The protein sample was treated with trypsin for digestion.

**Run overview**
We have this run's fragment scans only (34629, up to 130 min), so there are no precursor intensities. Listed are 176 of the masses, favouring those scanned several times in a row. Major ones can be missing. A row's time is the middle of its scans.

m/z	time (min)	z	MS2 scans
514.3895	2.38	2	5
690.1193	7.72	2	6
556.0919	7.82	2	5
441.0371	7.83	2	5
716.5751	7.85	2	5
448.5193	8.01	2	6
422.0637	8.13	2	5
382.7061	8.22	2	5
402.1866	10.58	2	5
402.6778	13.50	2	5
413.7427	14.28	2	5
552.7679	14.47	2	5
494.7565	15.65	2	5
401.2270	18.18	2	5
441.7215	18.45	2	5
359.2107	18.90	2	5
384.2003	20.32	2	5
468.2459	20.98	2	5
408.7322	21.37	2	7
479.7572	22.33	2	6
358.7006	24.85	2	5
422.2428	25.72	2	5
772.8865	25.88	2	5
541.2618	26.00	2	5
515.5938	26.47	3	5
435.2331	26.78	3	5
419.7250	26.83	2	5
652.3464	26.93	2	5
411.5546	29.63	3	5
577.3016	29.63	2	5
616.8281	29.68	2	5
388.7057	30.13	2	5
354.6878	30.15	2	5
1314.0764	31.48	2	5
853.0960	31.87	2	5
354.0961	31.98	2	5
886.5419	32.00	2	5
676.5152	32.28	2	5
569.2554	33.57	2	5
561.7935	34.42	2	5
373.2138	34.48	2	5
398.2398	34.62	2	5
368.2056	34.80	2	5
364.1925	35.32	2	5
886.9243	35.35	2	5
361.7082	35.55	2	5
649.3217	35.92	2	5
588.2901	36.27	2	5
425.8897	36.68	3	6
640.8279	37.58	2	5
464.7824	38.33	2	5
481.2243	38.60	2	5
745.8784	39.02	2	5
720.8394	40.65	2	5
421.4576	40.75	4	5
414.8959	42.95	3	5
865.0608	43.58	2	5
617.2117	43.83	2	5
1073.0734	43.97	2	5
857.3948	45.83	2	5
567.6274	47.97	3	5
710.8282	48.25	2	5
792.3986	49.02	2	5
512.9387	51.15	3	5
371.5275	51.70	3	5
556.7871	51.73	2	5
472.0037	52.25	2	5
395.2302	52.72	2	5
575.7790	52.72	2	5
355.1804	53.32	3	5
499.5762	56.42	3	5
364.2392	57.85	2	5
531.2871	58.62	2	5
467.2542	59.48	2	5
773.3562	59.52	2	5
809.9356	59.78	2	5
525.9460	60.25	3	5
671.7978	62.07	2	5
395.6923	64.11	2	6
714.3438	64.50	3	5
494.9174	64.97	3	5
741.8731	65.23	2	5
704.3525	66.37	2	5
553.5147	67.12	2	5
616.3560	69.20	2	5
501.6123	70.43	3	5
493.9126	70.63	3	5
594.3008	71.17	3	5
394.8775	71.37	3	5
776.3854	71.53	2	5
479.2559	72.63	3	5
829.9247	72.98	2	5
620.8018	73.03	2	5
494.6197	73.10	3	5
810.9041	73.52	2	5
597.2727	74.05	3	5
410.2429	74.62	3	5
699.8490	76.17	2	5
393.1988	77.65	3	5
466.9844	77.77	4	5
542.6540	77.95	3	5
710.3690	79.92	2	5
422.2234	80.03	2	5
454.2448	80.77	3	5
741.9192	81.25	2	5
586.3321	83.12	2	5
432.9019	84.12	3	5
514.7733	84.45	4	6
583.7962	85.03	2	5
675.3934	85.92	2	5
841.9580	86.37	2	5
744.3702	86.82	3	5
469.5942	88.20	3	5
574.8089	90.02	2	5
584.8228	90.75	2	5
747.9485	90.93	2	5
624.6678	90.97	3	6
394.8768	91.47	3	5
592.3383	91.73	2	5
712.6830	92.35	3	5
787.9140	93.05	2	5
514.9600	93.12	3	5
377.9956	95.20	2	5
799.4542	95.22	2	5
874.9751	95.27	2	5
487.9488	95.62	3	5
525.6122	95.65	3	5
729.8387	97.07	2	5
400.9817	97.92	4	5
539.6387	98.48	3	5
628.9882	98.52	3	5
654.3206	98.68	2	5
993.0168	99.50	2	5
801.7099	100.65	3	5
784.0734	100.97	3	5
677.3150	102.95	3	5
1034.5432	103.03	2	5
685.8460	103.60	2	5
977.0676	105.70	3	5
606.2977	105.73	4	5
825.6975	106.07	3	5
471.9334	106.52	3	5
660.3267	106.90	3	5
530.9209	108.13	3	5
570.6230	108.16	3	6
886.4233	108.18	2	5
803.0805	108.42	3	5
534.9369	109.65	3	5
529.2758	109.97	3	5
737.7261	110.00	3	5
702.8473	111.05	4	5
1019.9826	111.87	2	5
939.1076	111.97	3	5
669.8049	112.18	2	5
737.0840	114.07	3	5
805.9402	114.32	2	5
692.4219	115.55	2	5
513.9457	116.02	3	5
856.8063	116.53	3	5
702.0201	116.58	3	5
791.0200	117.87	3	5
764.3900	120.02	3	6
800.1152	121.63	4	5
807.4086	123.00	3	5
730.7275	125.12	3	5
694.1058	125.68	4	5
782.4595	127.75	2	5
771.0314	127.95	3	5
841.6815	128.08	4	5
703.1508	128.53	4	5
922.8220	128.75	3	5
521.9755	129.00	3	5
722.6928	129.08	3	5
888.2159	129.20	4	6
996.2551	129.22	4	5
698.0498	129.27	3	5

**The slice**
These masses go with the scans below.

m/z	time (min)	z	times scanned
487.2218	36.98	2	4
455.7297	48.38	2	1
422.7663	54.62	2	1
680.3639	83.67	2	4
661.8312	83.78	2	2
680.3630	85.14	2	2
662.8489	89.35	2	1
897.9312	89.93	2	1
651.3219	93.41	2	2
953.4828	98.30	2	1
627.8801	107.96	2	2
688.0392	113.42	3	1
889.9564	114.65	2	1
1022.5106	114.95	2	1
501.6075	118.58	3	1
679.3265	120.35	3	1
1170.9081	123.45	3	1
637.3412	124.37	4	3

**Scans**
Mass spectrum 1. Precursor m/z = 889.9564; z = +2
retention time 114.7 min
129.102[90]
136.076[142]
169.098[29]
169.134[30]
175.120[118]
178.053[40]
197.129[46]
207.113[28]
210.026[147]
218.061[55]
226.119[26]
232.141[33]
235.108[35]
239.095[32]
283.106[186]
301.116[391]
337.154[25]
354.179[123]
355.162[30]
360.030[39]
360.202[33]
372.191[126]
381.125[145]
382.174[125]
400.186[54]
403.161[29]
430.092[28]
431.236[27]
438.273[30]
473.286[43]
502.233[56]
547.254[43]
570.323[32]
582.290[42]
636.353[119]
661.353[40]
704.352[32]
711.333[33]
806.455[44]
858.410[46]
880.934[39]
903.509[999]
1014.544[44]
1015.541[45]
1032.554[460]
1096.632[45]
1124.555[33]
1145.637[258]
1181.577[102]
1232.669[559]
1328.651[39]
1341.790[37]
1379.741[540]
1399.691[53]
Matched peaks:
175.120  y1
232.141  y2
360.202  y3
473.286  y4
636.353  y5
806.455  y7
903.509  y8
1032.554  y9
1145.637  y10
1232.669  y11
1379.741  y12
301.116  b3
400.186  b4
547.254  b5
1014.544  y9-H2O
283.106  b3-H2O
382.174  b4-H2O
858.410  b8-H2O
372.191  a4
207.113  internal-FS-CO
235.108  internal-FS
136.076  Imm-Y
1015.541  y9-H2O isotope
Peptide: EGNVFSIEPGIYLQGR
How sure: 99%
Likely also present: C[Carbamidomethyl]GYAFGDTDVIASFEK (2+, m/z 890.40): b2 218.061, b3 381.125, y10 1124.555, y11 1181.577, y12 1328.651, y13 1399.691

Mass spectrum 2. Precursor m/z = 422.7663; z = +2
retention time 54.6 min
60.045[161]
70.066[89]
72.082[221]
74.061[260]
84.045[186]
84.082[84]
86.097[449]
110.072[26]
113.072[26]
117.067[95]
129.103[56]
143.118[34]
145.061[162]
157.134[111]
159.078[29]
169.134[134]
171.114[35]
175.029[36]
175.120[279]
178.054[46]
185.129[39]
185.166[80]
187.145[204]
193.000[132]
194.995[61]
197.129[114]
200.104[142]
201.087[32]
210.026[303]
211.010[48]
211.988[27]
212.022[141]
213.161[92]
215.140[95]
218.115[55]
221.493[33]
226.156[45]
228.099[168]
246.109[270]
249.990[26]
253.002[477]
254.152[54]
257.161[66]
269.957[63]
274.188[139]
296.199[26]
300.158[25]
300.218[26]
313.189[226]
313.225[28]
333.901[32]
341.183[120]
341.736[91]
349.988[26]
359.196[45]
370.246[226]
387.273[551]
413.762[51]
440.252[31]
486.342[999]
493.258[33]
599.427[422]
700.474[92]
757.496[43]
Matched peaks:
175.120  y1
274.188  y2
387.273  y3
486.342  y4
599.427  y5
300.218  y5²⁺
700.474  y6
757.496  y7
145.061  b2
246.109  b3
359.196  b4
257.161  y2-NH3
370.246  y3-NH3
341.736  y6-H2O²⁺
228.099  b3-H2O
341.183  b4-H2O
440.252  b5-H2O
60.045  a1
117.067  a2
218.115  a3
413.762  parent-H2O²⁺
159.078  internal-GT
185.166  internal-LV-CO
187.145  internal-TL-CO
197.129  internal-TL-H2O
213.161  internal-LV
215.140  internal-TL
72.082  Imm-V
74.061  Imm-T
86.097  Imm-L/I
Peptide: SGTLVLVR
How sure: 99%

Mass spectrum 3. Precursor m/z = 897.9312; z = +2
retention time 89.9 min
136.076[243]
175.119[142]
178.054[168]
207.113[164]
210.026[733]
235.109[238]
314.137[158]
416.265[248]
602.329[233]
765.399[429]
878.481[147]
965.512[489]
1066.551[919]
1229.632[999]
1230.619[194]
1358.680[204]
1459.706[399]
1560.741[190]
Matched peaks:
175.119  y1
416.265  y3
602.329  y5
765.399  y6
878.481  y7
965.512  y8
1066.551  y9
1229.632  y10
1358.680  y11
1459.706  y12
1560.741  y13
235.109  b2
207.113  a2
136.076  Imm-Y
Peptide: YATTEYTSLYADQIR
How sure: 99%

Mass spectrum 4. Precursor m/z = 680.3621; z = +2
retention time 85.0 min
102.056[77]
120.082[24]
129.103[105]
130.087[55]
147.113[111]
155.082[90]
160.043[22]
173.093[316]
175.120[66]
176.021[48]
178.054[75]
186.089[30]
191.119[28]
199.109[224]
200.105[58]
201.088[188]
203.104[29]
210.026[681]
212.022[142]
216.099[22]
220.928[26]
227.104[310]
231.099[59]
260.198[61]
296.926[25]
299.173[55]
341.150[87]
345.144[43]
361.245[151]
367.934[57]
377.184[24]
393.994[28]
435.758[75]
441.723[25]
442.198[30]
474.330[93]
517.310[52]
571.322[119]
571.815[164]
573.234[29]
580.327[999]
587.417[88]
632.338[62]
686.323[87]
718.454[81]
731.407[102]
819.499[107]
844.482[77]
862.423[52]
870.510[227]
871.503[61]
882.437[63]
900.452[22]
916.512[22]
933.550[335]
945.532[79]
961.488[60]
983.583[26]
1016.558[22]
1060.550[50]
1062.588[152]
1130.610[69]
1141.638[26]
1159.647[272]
Matched peaks:
147.113  y1
260.198  y2
361.245  y3
474.330  y4
587.417  y5
718.454  y6
819.499  y7
933.550  y8
1062.588  y9
1159.647  y10
580.327  y10²⁺
201.088  b2
129.103  y1-H2O
130.087  y1-NH3
916.512  y8-NH3
1141.638  y10-H2O
571.322  y10-H2O²⁺
571.815  y10-NH3²⁺
173.093  a2
199.109  internal-EP-CO
216.099  internal-NT
227.104  internal-EP
345.144  internal-ENT
442.198  internal-PENT
573.234  internal-PENTM
686.323  internal-PENTMI
102.056  Imm-E
Peptide: AEPENTMIITLK
How sure: 99%

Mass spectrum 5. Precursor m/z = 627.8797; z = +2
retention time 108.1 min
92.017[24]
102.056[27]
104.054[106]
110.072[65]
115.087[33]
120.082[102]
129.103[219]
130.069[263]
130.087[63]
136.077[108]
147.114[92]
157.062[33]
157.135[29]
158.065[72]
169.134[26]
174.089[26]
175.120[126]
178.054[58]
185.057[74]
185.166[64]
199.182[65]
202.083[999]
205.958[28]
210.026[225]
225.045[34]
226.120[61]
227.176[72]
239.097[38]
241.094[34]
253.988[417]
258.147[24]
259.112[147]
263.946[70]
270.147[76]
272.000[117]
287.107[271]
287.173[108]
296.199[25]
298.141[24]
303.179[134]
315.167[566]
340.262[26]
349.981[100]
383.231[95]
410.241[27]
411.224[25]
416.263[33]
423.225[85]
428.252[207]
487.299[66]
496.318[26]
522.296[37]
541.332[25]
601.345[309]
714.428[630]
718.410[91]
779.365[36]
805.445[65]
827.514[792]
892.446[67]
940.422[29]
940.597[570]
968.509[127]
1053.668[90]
Matched peaks:
175.120  y1
303.179  y3
416.263  y4
487.299  y5
601.345  y6
714.428  y7
827.514  y8
940.597  y9
202.083  b2
315.167  b3
428.252  b4
541.332  b5
185.057  b2-NH3
298.141  b3-NH3
410.241  b4-H2O
411.224  b4-NH3
174.089  a2
287.173  a3
199.182  internal-IL-CO
227.176  internal-IL
340.262  internal-ILL
Peptide: SNILLLNALGAR
How sure: 99%

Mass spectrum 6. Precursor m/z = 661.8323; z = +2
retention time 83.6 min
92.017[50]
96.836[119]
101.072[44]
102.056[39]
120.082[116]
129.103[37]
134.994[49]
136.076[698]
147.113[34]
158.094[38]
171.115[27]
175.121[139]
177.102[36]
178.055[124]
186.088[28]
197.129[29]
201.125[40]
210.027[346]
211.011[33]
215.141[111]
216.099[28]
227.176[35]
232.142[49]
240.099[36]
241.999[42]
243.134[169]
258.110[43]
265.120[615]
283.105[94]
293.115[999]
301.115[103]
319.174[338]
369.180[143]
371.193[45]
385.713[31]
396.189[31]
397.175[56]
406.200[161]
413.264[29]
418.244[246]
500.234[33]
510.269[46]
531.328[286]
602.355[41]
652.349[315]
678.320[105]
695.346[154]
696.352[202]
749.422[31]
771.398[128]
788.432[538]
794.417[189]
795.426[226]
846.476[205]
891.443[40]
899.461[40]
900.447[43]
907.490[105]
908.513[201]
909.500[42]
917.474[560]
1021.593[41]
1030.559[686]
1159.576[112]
Matched peaks:
175.121  y1
232.142  y2
319.174  y3
418.244  y4
531.328  y5
788.432  y7
917.474  y8
1030.559  y9
293.115  b2
406.200  b3
158.094  y1-NH3
771.398  y7-NH3
385.713  y7-H2O²⁺
899.461  y8-H2O
900.447  y8-NH3
265.120  a2
215.141  internal-EL-CO
240.099  internal-EQ-H2O
243.134  internal-EL
258.110  internal-EQ
371.193  internal-LEQ
101.072  Imm-Q
102.056  Imm-E
136.076  Imm-Y
Peptide: YELEQELVSGR
How sure: 99%
Likely also present: QGDILVNASTFR (2+, m/z 660.85): b2 186.088, b3 301.115, y4 510.269, y6 695.346, y7 794.417

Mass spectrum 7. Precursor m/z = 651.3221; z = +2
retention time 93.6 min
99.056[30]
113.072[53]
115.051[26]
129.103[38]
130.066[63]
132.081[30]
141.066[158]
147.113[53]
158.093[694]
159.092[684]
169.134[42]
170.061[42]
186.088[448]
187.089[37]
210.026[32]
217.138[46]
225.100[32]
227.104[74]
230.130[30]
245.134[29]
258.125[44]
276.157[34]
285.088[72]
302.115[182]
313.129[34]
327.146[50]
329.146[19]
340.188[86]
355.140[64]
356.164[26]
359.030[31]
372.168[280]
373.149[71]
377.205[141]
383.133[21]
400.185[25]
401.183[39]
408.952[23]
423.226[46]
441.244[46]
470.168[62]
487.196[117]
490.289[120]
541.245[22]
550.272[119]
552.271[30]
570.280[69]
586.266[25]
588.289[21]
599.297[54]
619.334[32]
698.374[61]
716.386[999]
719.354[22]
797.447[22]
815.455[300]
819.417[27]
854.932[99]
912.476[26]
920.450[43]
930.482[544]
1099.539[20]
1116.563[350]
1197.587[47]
Matched peaks:
147.113  y1
276.157  y2
377.205  y3
490.289  y4
619.334  y5
716.386  y6
815.455  y7
930.482  y8
1116.563  y9
186.088  b2
372.168  b3
487.196  b4
586.266  b5
129.103  y1-H2O
698.374  y6-H2O
797.447  y7-H2O
912.476  y8-H2O
1099.539  y9-NH3
550.272  y9-NH3²⁺
355.140  b3-NH3
470.168  b4-NH3
158.093  a2
227.104  internal-PE
230.130  internal-AW-CO
258.125  internal-AW
302.115  internal-WD
340.188  internal-PEL
373.149  internal-AWD
401.183  internal-WDV
570.280  internal-PELTE
159.092  Imm-W
Peptide: NAWDVPELTEK
How sure: 99%

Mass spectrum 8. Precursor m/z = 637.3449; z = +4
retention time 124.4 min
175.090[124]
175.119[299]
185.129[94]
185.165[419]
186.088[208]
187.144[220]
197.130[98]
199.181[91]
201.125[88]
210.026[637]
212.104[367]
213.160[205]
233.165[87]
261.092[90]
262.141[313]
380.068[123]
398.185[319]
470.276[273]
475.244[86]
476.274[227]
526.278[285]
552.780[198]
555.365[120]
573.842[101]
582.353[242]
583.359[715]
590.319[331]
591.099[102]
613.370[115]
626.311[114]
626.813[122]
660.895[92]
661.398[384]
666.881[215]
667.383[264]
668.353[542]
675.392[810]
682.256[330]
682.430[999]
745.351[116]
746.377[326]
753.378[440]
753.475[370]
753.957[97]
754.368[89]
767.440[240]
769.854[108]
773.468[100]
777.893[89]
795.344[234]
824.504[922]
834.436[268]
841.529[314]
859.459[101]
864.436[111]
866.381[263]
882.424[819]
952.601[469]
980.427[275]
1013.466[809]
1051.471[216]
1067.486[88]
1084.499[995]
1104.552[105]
Matched peaks:
262.141  y2
476.274  y4
590.319  y5
753.378  y6
882.424  y7
1013.466  y8
1084.499  y9
470.276  b4
583.359  b5
682.430  b6
753.475  b7
824.504  b8
952.601  b9
582.353  b11²⁺
675.392  b12²⁺
1067.486  y9-NH3
573.842  b11-NH3²⁺
666.881  b12-NH3²⁺
555.365  a5
185.129  internal-IA
212.104  internal-PN
261.092  internal-ME
398.185  internal-PNW
526.278  internal-KPNW
667.383  b12-NH3²⁺ isotope
Peptide: VRDVLVAAKPNWIAMEYNTIDK
How sure: 90%
Likely also present: LVGFDVDIANALC[Carbamidomethyl]DEMK (3+, m/z 637.31): b2 213.160, y5 682.256, b7 746.377, y6 795.344, b8 859.459, y7 866.381, y8 980.427

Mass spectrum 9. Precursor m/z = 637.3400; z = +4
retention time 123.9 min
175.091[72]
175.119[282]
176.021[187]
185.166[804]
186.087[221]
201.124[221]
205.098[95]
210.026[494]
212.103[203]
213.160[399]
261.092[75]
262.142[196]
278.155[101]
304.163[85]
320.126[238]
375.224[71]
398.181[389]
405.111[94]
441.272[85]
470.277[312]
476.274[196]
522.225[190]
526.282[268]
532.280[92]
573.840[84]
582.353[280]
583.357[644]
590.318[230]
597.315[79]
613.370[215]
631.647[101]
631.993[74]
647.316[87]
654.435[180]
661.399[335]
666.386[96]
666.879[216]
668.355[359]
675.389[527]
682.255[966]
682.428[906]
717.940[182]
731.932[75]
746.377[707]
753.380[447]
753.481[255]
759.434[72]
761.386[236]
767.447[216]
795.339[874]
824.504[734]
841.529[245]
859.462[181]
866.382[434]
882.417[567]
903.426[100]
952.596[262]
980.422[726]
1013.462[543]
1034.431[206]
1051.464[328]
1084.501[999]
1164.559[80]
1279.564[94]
Same precursor as scan 8 and at about the same time. Recurring here: that scan's b12²⁺, y2, y4, y5, y6, y7, y8 and y9.
Matched peaks:
262.142  y2
375.224  y3
476.274  y4
590.318  y5
753.380  y6
882.417  y7
1013.462  y8
1084.501  y9
470.277  b4
583.357  b5
682.428  b6
824.504  b8
952.596  b9
582.353  b11²⁺
675.389  b12²⁺
731.932  b13²⁺
767.447  b14²⁺
573.840  b11-NH3²⁺
666.386  b12-H2O²⁺
666.879  b12-NH3²⁺
654.435  a6
398.181  internal-PNW
526.282  internal-KPNW
Peptide: VRDVLVAAKPNWIAMEYNTIDK
How sure: 99%
Likely also present: LVGFDVDIANALC[Carbamidomethyl]DEMK (3+, m/z 637.31): b2 213.160, y2 278.155, y4 522.225, b5 532.280, y5 682.255, b7 746.377, y6 795.339, b8 859.462, y7 866.382, y8 980.422, y9 1051.464, y11 1279.564

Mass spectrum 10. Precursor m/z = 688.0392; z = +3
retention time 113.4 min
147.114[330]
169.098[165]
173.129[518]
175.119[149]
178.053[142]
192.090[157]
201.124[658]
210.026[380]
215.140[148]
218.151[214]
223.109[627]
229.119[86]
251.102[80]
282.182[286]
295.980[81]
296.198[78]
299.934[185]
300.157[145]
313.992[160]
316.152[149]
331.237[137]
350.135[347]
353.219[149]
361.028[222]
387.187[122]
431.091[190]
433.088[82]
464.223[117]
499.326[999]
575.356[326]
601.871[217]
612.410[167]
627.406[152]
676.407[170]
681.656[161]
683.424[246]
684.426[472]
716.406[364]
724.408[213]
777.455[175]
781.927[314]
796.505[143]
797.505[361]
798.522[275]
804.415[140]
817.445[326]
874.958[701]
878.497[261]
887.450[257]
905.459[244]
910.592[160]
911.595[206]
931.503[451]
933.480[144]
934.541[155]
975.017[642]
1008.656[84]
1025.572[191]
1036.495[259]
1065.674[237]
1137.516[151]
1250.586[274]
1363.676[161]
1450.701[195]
Matched peaks:
147.114  y1
218.151  y2
331.237  y3
499.326  y5
612.410  y6
911.595  y9
1008.656  y10
1065.674  y11
601.871  y12²⁺
716.406  y15²⁺
781.927  y16²⁺
817.445  y17²⁺
874.958  y18²⁺
931.503  y19²⁺
975.017  y20²⁺
201.124  b2
1450.701  b15
296.198  b3-H2O
173.129  a2
169.098  internal-PA
229.119  internal-ID
282.182  internal-IPA
300.157  internal-IDA
316.152  internal-SID
353.219  internal-PALA
387.187  internal-SIDA
Peptide: ISIDAMGGDHGPSVIIPALAK
How sure: 99%

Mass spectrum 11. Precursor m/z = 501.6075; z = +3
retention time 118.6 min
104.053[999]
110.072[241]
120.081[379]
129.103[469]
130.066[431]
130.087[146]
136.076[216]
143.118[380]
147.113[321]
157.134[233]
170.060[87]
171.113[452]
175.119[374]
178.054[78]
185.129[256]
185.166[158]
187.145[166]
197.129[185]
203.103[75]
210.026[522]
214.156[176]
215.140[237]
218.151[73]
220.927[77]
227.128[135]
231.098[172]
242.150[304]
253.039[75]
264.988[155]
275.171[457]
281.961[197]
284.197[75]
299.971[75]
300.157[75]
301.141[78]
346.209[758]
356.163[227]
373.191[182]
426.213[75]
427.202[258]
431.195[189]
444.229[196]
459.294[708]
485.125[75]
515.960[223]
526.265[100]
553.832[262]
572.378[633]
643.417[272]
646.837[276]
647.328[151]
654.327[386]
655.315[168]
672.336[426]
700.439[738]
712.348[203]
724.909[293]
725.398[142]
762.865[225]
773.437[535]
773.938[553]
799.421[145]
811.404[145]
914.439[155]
Matched peaks:
147.113  y1
218.151  y2
275.171  y3
346.209  y4
459.294  y5
572.378  y6
643.417  y7
700.439  y8
242.150  b2
373.191  b3
444.229  b4
672.336  b6
129.103  y1-H2O
130.087  y1-NH3
356.163  b3-NH3
426.213  b4-H2O
427.202  b4-NH3
654.327  b6-H2O
655.315  b6-NH3
214.156  a2
157.134  internal-AL-CO
185.129  internal-AL
300.157  internal-ALD
431.195  internal-MALD
104.053  Imm-M
Peptide: QLMALDMGALIAGAK
How sure: 99%

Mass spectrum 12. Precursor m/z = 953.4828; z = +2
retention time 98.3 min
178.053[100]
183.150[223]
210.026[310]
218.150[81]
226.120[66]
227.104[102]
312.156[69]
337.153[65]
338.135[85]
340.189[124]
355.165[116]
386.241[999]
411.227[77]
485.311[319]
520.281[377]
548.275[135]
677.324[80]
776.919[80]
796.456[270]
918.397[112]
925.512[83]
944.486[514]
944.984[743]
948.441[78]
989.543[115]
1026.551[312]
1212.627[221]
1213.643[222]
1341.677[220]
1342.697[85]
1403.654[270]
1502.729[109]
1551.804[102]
Matched peaks:
218.150  y2
386.241  y4
485.311  y5
796.456  y8
925.512  y9
1026.551  y10
1212.627  y11
1341.677  y12
1551.804  y14
226.120  b2
355.165  b3
337.153  b3-H2O
338.135  b3-NH3
548.275  b5-NH3
677.324  b6-NH3
1403.654  b12-H2O
1502.729  b13-H2O
944.486  parent-H2O²⁺
944.984  parent-NH3²⁺
227.104  internal-PE
312.156  internal-PVD
340.189  internal-EPI
411.227  internal-PVDV
Peptide: QPEPIEWTEPVDVPAAK
How sure: 99%

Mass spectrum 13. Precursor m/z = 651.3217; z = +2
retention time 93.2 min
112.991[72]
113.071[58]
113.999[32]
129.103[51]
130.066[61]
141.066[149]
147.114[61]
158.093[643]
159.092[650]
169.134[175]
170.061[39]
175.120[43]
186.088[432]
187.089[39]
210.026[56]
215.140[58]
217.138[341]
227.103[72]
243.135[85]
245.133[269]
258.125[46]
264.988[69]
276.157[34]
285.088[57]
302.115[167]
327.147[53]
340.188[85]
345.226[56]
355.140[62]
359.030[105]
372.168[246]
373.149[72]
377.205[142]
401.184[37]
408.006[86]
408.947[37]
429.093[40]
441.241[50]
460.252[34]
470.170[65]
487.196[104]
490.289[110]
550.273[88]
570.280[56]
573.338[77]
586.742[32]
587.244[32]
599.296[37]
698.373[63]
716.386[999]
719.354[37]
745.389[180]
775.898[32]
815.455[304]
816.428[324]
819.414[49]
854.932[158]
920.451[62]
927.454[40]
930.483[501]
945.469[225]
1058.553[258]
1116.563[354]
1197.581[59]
Same precursor as scan 7 and at about the same time. The peaks in common include scan 7's y1, y2, y3, y4, y6, y7, y8 and y9.
Matched peaks:
147.114  y1
276.157  y2
377.205  y3
490.289  y4
716.386  y6
815.455  y7
930.483  y8
1116.563  y9
186.088  b2
372.168  b3
487.196  b4
129.103  y1-H2O
698.373  y6-H2O
550.273  y9-NH3²⁺
355.140  b3-NH3
470.170  b4-NH3
158.093  a2
215.140  internal-LT
227.103  internal-PE
243.135  internal-EL
258.125  internal-AW
302.115  internal-WD
340.188  internal-PEL
373.149  internal-AWD
401.184  internal-WDV
570.280  internal-PELTE
159.092  Imm-W
Peptide: NAWDVPELTEK
How sure: 99%
Likely also present: LMLEAGDIDVAR (2+, m/z 651.84): y1 175.120, b2 245.133, y3 345.226, y4 460.252, y5 573.338, y7 745.389, y8 816.428, y9 945.469, y10 1058.553

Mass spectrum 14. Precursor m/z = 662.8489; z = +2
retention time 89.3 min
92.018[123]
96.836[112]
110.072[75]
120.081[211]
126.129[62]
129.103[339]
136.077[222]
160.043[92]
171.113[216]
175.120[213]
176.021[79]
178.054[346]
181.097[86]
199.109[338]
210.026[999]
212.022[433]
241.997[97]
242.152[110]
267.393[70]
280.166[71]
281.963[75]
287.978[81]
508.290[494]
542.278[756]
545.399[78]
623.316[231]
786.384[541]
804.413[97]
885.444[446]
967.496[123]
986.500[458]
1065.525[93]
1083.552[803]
Matched peaks:
175.120  y1
508.290  y4
623.316  y5
786.384  y6
885.444  y7
986.500  y8
1083.552  y9
542.278  y9²⁺
242.152  b3
1065.525  y9-H2O
171.113  internal-GI
181.097  internal-PT-H2O
199.109  internal-PT
136.077  Imm-Y
Peptide: GALPTVYDGIYR
How sure: 99%

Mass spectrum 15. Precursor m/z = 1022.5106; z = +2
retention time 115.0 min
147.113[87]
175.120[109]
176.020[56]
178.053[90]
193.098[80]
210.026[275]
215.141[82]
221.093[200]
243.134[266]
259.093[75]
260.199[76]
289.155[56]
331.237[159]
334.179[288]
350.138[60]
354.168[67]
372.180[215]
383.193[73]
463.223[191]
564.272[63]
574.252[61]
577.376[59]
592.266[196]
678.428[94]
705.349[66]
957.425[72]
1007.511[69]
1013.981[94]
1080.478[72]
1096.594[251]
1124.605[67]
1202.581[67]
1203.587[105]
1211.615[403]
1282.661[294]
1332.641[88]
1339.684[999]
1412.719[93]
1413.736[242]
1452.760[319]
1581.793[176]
Matched peaks:
147.113  y1
260.199  y2
331.237  y3
577.376  y5
678.428  y6
1096.594  y10
1211.615  y11
1282.661  y12
1339.684  y13
1452.760  y14
221.093  b2
334.179  b3
463.223  b4
592.266  b5
705.349  b6
574.252  b5-H2O
193.098  a2
564.272  a5
215.141  internal-IE-CO
243.134  internal-IE
259.093  internal-EE
354.168  internal-IEE-H2O
372.180  internal-IEE
Peptide: GYIEELGADSTTETFVAIK
How sure: 99%

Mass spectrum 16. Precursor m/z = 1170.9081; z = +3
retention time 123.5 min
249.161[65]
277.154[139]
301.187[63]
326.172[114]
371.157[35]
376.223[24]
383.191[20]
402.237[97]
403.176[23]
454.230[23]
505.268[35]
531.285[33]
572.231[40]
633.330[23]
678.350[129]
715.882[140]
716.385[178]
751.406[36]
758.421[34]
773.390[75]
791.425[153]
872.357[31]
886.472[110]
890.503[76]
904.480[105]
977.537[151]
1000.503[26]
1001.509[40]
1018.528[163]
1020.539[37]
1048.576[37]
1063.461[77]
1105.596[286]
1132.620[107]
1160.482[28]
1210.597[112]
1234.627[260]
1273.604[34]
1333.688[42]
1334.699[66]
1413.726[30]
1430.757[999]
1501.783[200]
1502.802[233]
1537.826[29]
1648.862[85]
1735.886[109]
Matched peaks:
301.187  y3
402.237  y4
531.285  y5
678.350  y6
791.425  y7
890.503  y8
977.537  y9
1048.576  y10
1105.596  y11
1234.627  y12
1333.688  y13
1430.757  y14
715.882  y14²⁺
1501.783  y15
751.406  y15²⁺
1648.862  y16
1735.886  y17
277.154  b2
376.223  b3
505.268  b4
633.330  b5
904.480  b8
1018.528  b9
1413.726  y14-NH3
773.390  b7-H2O
886.472  b8-H2O
1000.503  b9-H2O
1001.509  b9-NH3
249.161  a2
326.172  internal-PVE
371.157  internal-PSAD
383.191  internal-PVEG
454.230  internal-PVEGA
572.231  internal-PSADSN
716.385  y14²⁺ isotope
1334.699  y13 isotope
Peptide: YIVEQGTINPSADSNWSFAPVEGASVIFETGPK
How sure: 99%

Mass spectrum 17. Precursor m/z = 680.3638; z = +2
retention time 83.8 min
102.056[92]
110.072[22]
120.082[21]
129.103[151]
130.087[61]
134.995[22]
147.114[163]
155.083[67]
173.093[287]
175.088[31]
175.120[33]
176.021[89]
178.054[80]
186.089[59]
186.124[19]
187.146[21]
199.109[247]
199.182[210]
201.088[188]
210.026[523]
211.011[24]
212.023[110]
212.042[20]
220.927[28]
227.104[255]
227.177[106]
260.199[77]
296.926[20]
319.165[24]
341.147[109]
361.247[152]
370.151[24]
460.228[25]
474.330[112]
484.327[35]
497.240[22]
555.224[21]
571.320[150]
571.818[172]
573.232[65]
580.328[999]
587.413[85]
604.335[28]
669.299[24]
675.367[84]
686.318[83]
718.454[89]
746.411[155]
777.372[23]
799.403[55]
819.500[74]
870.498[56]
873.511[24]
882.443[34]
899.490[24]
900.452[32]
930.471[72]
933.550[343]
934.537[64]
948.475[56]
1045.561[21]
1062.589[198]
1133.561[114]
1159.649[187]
Same precursor as scan 4. Recurring here: that scan's y4, y5, y6, y7, y8, y9, y10 and y10²⁺.
Matched peaks:
147.114  y1
260.199  y2
361.247  y3
474.330  y4
587.413  y5
718.454  y6
819.500  y7
933.550  y8
1062.589  y9
1159.649  y10
580.328  y10²⁺
201.088  b2
129.103  y1-H2O
130.087  y1-NH3
1045.561  y9-NH3
571.320  y10-H2O²⁺
571.818  y10-NH3²⁺
173.093  a2
199.109  internal-EP-CO
199.182  internal-II-CO
227.104  internal-EP
227.177  internal-II
341.147  internal-PEN
460.228  internal-NTMI
686.318  internal-PENTMI
102.056  Imm-E
Peptide: AEPENTMIITLK
How sure: 99%

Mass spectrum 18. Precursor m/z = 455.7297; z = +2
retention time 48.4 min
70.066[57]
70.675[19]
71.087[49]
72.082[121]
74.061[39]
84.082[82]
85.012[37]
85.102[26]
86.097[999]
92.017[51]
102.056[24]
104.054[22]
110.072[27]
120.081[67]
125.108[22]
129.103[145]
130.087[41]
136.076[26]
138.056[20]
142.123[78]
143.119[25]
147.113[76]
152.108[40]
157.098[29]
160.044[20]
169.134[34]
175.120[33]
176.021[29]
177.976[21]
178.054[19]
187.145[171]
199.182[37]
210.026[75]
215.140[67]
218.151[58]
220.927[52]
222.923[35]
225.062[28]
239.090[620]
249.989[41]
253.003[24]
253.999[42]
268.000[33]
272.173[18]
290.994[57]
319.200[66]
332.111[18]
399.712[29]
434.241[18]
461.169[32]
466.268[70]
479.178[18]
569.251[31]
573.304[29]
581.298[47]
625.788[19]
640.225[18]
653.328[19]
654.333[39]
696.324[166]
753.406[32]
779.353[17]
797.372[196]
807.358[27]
Matched peaks:
147.113  y1
218.151  y2
319.200  y3
466.268  y4
581.298  y5
696.324  y6
797.372  y7
215.140  b2
129.103  y1-H2O
130.087  y1-NH3
187.145  a2
332.111  internal-TDD
479.178  internal-TDDF
74.061  Imm-T
84.082  Imm-K-NH3
86.097  Imm-L/I
120.081  Imm-F
Peptide: LTDDFTAK
How sure: 99%

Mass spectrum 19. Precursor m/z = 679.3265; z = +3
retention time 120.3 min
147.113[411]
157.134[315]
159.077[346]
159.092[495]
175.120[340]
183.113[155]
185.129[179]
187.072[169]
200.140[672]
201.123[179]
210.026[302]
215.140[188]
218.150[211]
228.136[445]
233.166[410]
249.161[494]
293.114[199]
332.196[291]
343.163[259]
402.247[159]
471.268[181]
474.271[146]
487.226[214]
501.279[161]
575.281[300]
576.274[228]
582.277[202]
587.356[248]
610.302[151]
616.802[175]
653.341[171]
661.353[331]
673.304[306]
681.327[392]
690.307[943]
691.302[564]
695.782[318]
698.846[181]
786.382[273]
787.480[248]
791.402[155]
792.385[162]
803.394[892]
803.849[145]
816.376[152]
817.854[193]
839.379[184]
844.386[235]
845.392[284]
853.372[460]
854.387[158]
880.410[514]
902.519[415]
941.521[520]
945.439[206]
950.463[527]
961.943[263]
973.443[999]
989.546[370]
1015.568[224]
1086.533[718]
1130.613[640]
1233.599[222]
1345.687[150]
Matched peaks:
147.113  y1
332.196  y3
575.281  y5
690.307  y6
803.394  y7
950.463  y8
582.277  b5
973.443  b8
487.226  b8²⁺
1086.533  b9
1233.599  b10
945.439  b16²⁺
792.385  y13-H2O²⁺
610.302  internal-PEHFV
Peptide: APEHFVYELFLDENGQK
How sure: 90%

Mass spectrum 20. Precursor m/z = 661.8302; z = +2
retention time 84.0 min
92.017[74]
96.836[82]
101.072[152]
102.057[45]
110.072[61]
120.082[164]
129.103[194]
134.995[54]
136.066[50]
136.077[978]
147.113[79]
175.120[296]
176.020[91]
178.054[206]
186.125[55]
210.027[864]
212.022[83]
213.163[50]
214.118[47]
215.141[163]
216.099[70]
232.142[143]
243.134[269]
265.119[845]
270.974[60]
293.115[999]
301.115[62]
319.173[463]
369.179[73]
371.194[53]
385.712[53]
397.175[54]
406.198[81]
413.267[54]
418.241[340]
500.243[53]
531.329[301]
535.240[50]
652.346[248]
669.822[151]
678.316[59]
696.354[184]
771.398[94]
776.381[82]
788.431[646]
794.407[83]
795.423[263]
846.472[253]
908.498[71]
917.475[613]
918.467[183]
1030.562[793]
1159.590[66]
The same precursor as scan 6 and at about the same time. Recurring here: that scan's y1, y2, y3, y4, y5, y7, y8 and y9.
Matched peaks:
175.120  y1
232.142  y2
319.173  y3
418.241  y4
531.329  y5
788.431  y7
917.475  y8
1030.562  y9
1159.590  y10
293.115  b2
406.198  b3
535.240  b4
771.398  y7-NH3
385.712  y7-H2O²⁺
265.119  a2
213.163  internal-LV
215.141  internal-EL-CO
243.134  internal-EL
371.194  internal-LEQ
101.072  Imm-Q
102.057  Imm-E
136.077  Imm-Y
Peptide: YELEQELVSGR
How sure: 99%

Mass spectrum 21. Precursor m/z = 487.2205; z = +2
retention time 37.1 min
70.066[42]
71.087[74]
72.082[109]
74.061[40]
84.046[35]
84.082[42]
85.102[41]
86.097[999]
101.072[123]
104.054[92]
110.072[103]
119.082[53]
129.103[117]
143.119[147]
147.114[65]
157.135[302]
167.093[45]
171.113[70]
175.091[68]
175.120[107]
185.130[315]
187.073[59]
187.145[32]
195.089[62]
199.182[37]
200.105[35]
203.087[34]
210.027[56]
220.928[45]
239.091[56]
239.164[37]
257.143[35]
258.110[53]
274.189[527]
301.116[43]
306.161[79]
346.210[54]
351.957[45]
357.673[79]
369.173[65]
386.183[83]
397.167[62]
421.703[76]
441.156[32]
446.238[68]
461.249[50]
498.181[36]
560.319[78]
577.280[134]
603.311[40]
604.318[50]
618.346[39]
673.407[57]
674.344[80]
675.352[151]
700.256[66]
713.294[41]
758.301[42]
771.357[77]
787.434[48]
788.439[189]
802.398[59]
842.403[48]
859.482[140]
Matched peaks:
175.120  y1
274.189  y2
446.238  y4
577.280  y5
357.673  y6²⁺
771.357  y7
386.183  y7²⁺
842.403  y8
421.703  y8²⁺
203.087  b2
397.167  b4
700.256  b7
175.091  a2
369.173  a4
441.156  internal-HMGD
72.082  Imm-V
104.054  Imm-M
110.072  Imm-H
Peptide: MAGHMGDVR
How sure: 99%

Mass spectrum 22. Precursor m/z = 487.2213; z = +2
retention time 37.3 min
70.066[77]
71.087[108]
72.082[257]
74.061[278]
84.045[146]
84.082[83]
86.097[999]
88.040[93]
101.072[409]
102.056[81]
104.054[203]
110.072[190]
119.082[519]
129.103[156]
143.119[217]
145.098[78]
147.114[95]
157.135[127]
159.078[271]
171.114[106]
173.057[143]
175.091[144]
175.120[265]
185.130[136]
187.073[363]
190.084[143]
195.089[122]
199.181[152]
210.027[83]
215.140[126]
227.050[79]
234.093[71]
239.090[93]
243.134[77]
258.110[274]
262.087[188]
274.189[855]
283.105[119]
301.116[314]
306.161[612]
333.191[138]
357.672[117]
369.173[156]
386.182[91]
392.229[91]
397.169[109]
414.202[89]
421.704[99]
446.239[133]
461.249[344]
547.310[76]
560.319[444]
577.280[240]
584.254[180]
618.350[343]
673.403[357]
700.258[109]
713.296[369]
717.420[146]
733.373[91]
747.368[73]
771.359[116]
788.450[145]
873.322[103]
Same precursor as scan 21 and at about the same time. Recurring here: that scan's y1, y2, y4, y5, y6²⁺, y7, y7²⁺ and y8²⁺.
Matched peaks:
175.120  y1
274.189  y2
446.239  y4
577.280  y5
357.672  y6²⁺
771.359  y7
386.182  y7²⁺
421.704  y8²⁺
397.169  b4
700.258  b7
190.084  b4-H2O²⁺
175.091  a2
369.173  a4
72.082  Imm-V
88.040  Imm-D
104.054  Imm-M
110.072  Imm-H
Peptide: MAGHMGDVR
How sure: 99%

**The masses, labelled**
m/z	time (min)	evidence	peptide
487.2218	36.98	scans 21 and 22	MAGHMGDVR
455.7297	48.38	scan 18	LTDDFTAK
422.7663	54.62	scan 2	SGTLVLVR
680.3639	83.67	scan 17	AEPENTMIITLK
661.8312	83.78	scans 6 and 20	YELEQELVSGR
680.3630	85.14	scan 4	AEPENTMIITLK
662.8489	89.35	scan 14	GALPTVYDGIYR
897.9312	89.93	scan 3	YATTEYTSLYADQIR
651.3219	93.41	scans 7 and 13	NAWDVPELTEK
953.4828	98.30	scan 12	QPEPIEWTEPVDVPAAK
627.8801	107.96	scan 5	SNILLLNALGAR
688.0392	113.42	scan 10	ISIDAMGGDHGPSVIIPALAK
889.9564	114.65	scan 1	EGNVFSIEPGIYLQGR
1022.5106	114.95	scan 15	GYIEELGADSTTETFVAIK
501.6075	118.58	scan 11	QLMALDMGALIAGAK
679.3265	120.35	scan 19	APEHFVYELFLDENGQK
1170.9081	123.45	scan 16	YIVEQGTINPSADSNWSFAPVEGASVIFETGPK
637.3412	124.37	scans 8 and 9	VRDVLVAAKPNWIAMEYNTIDK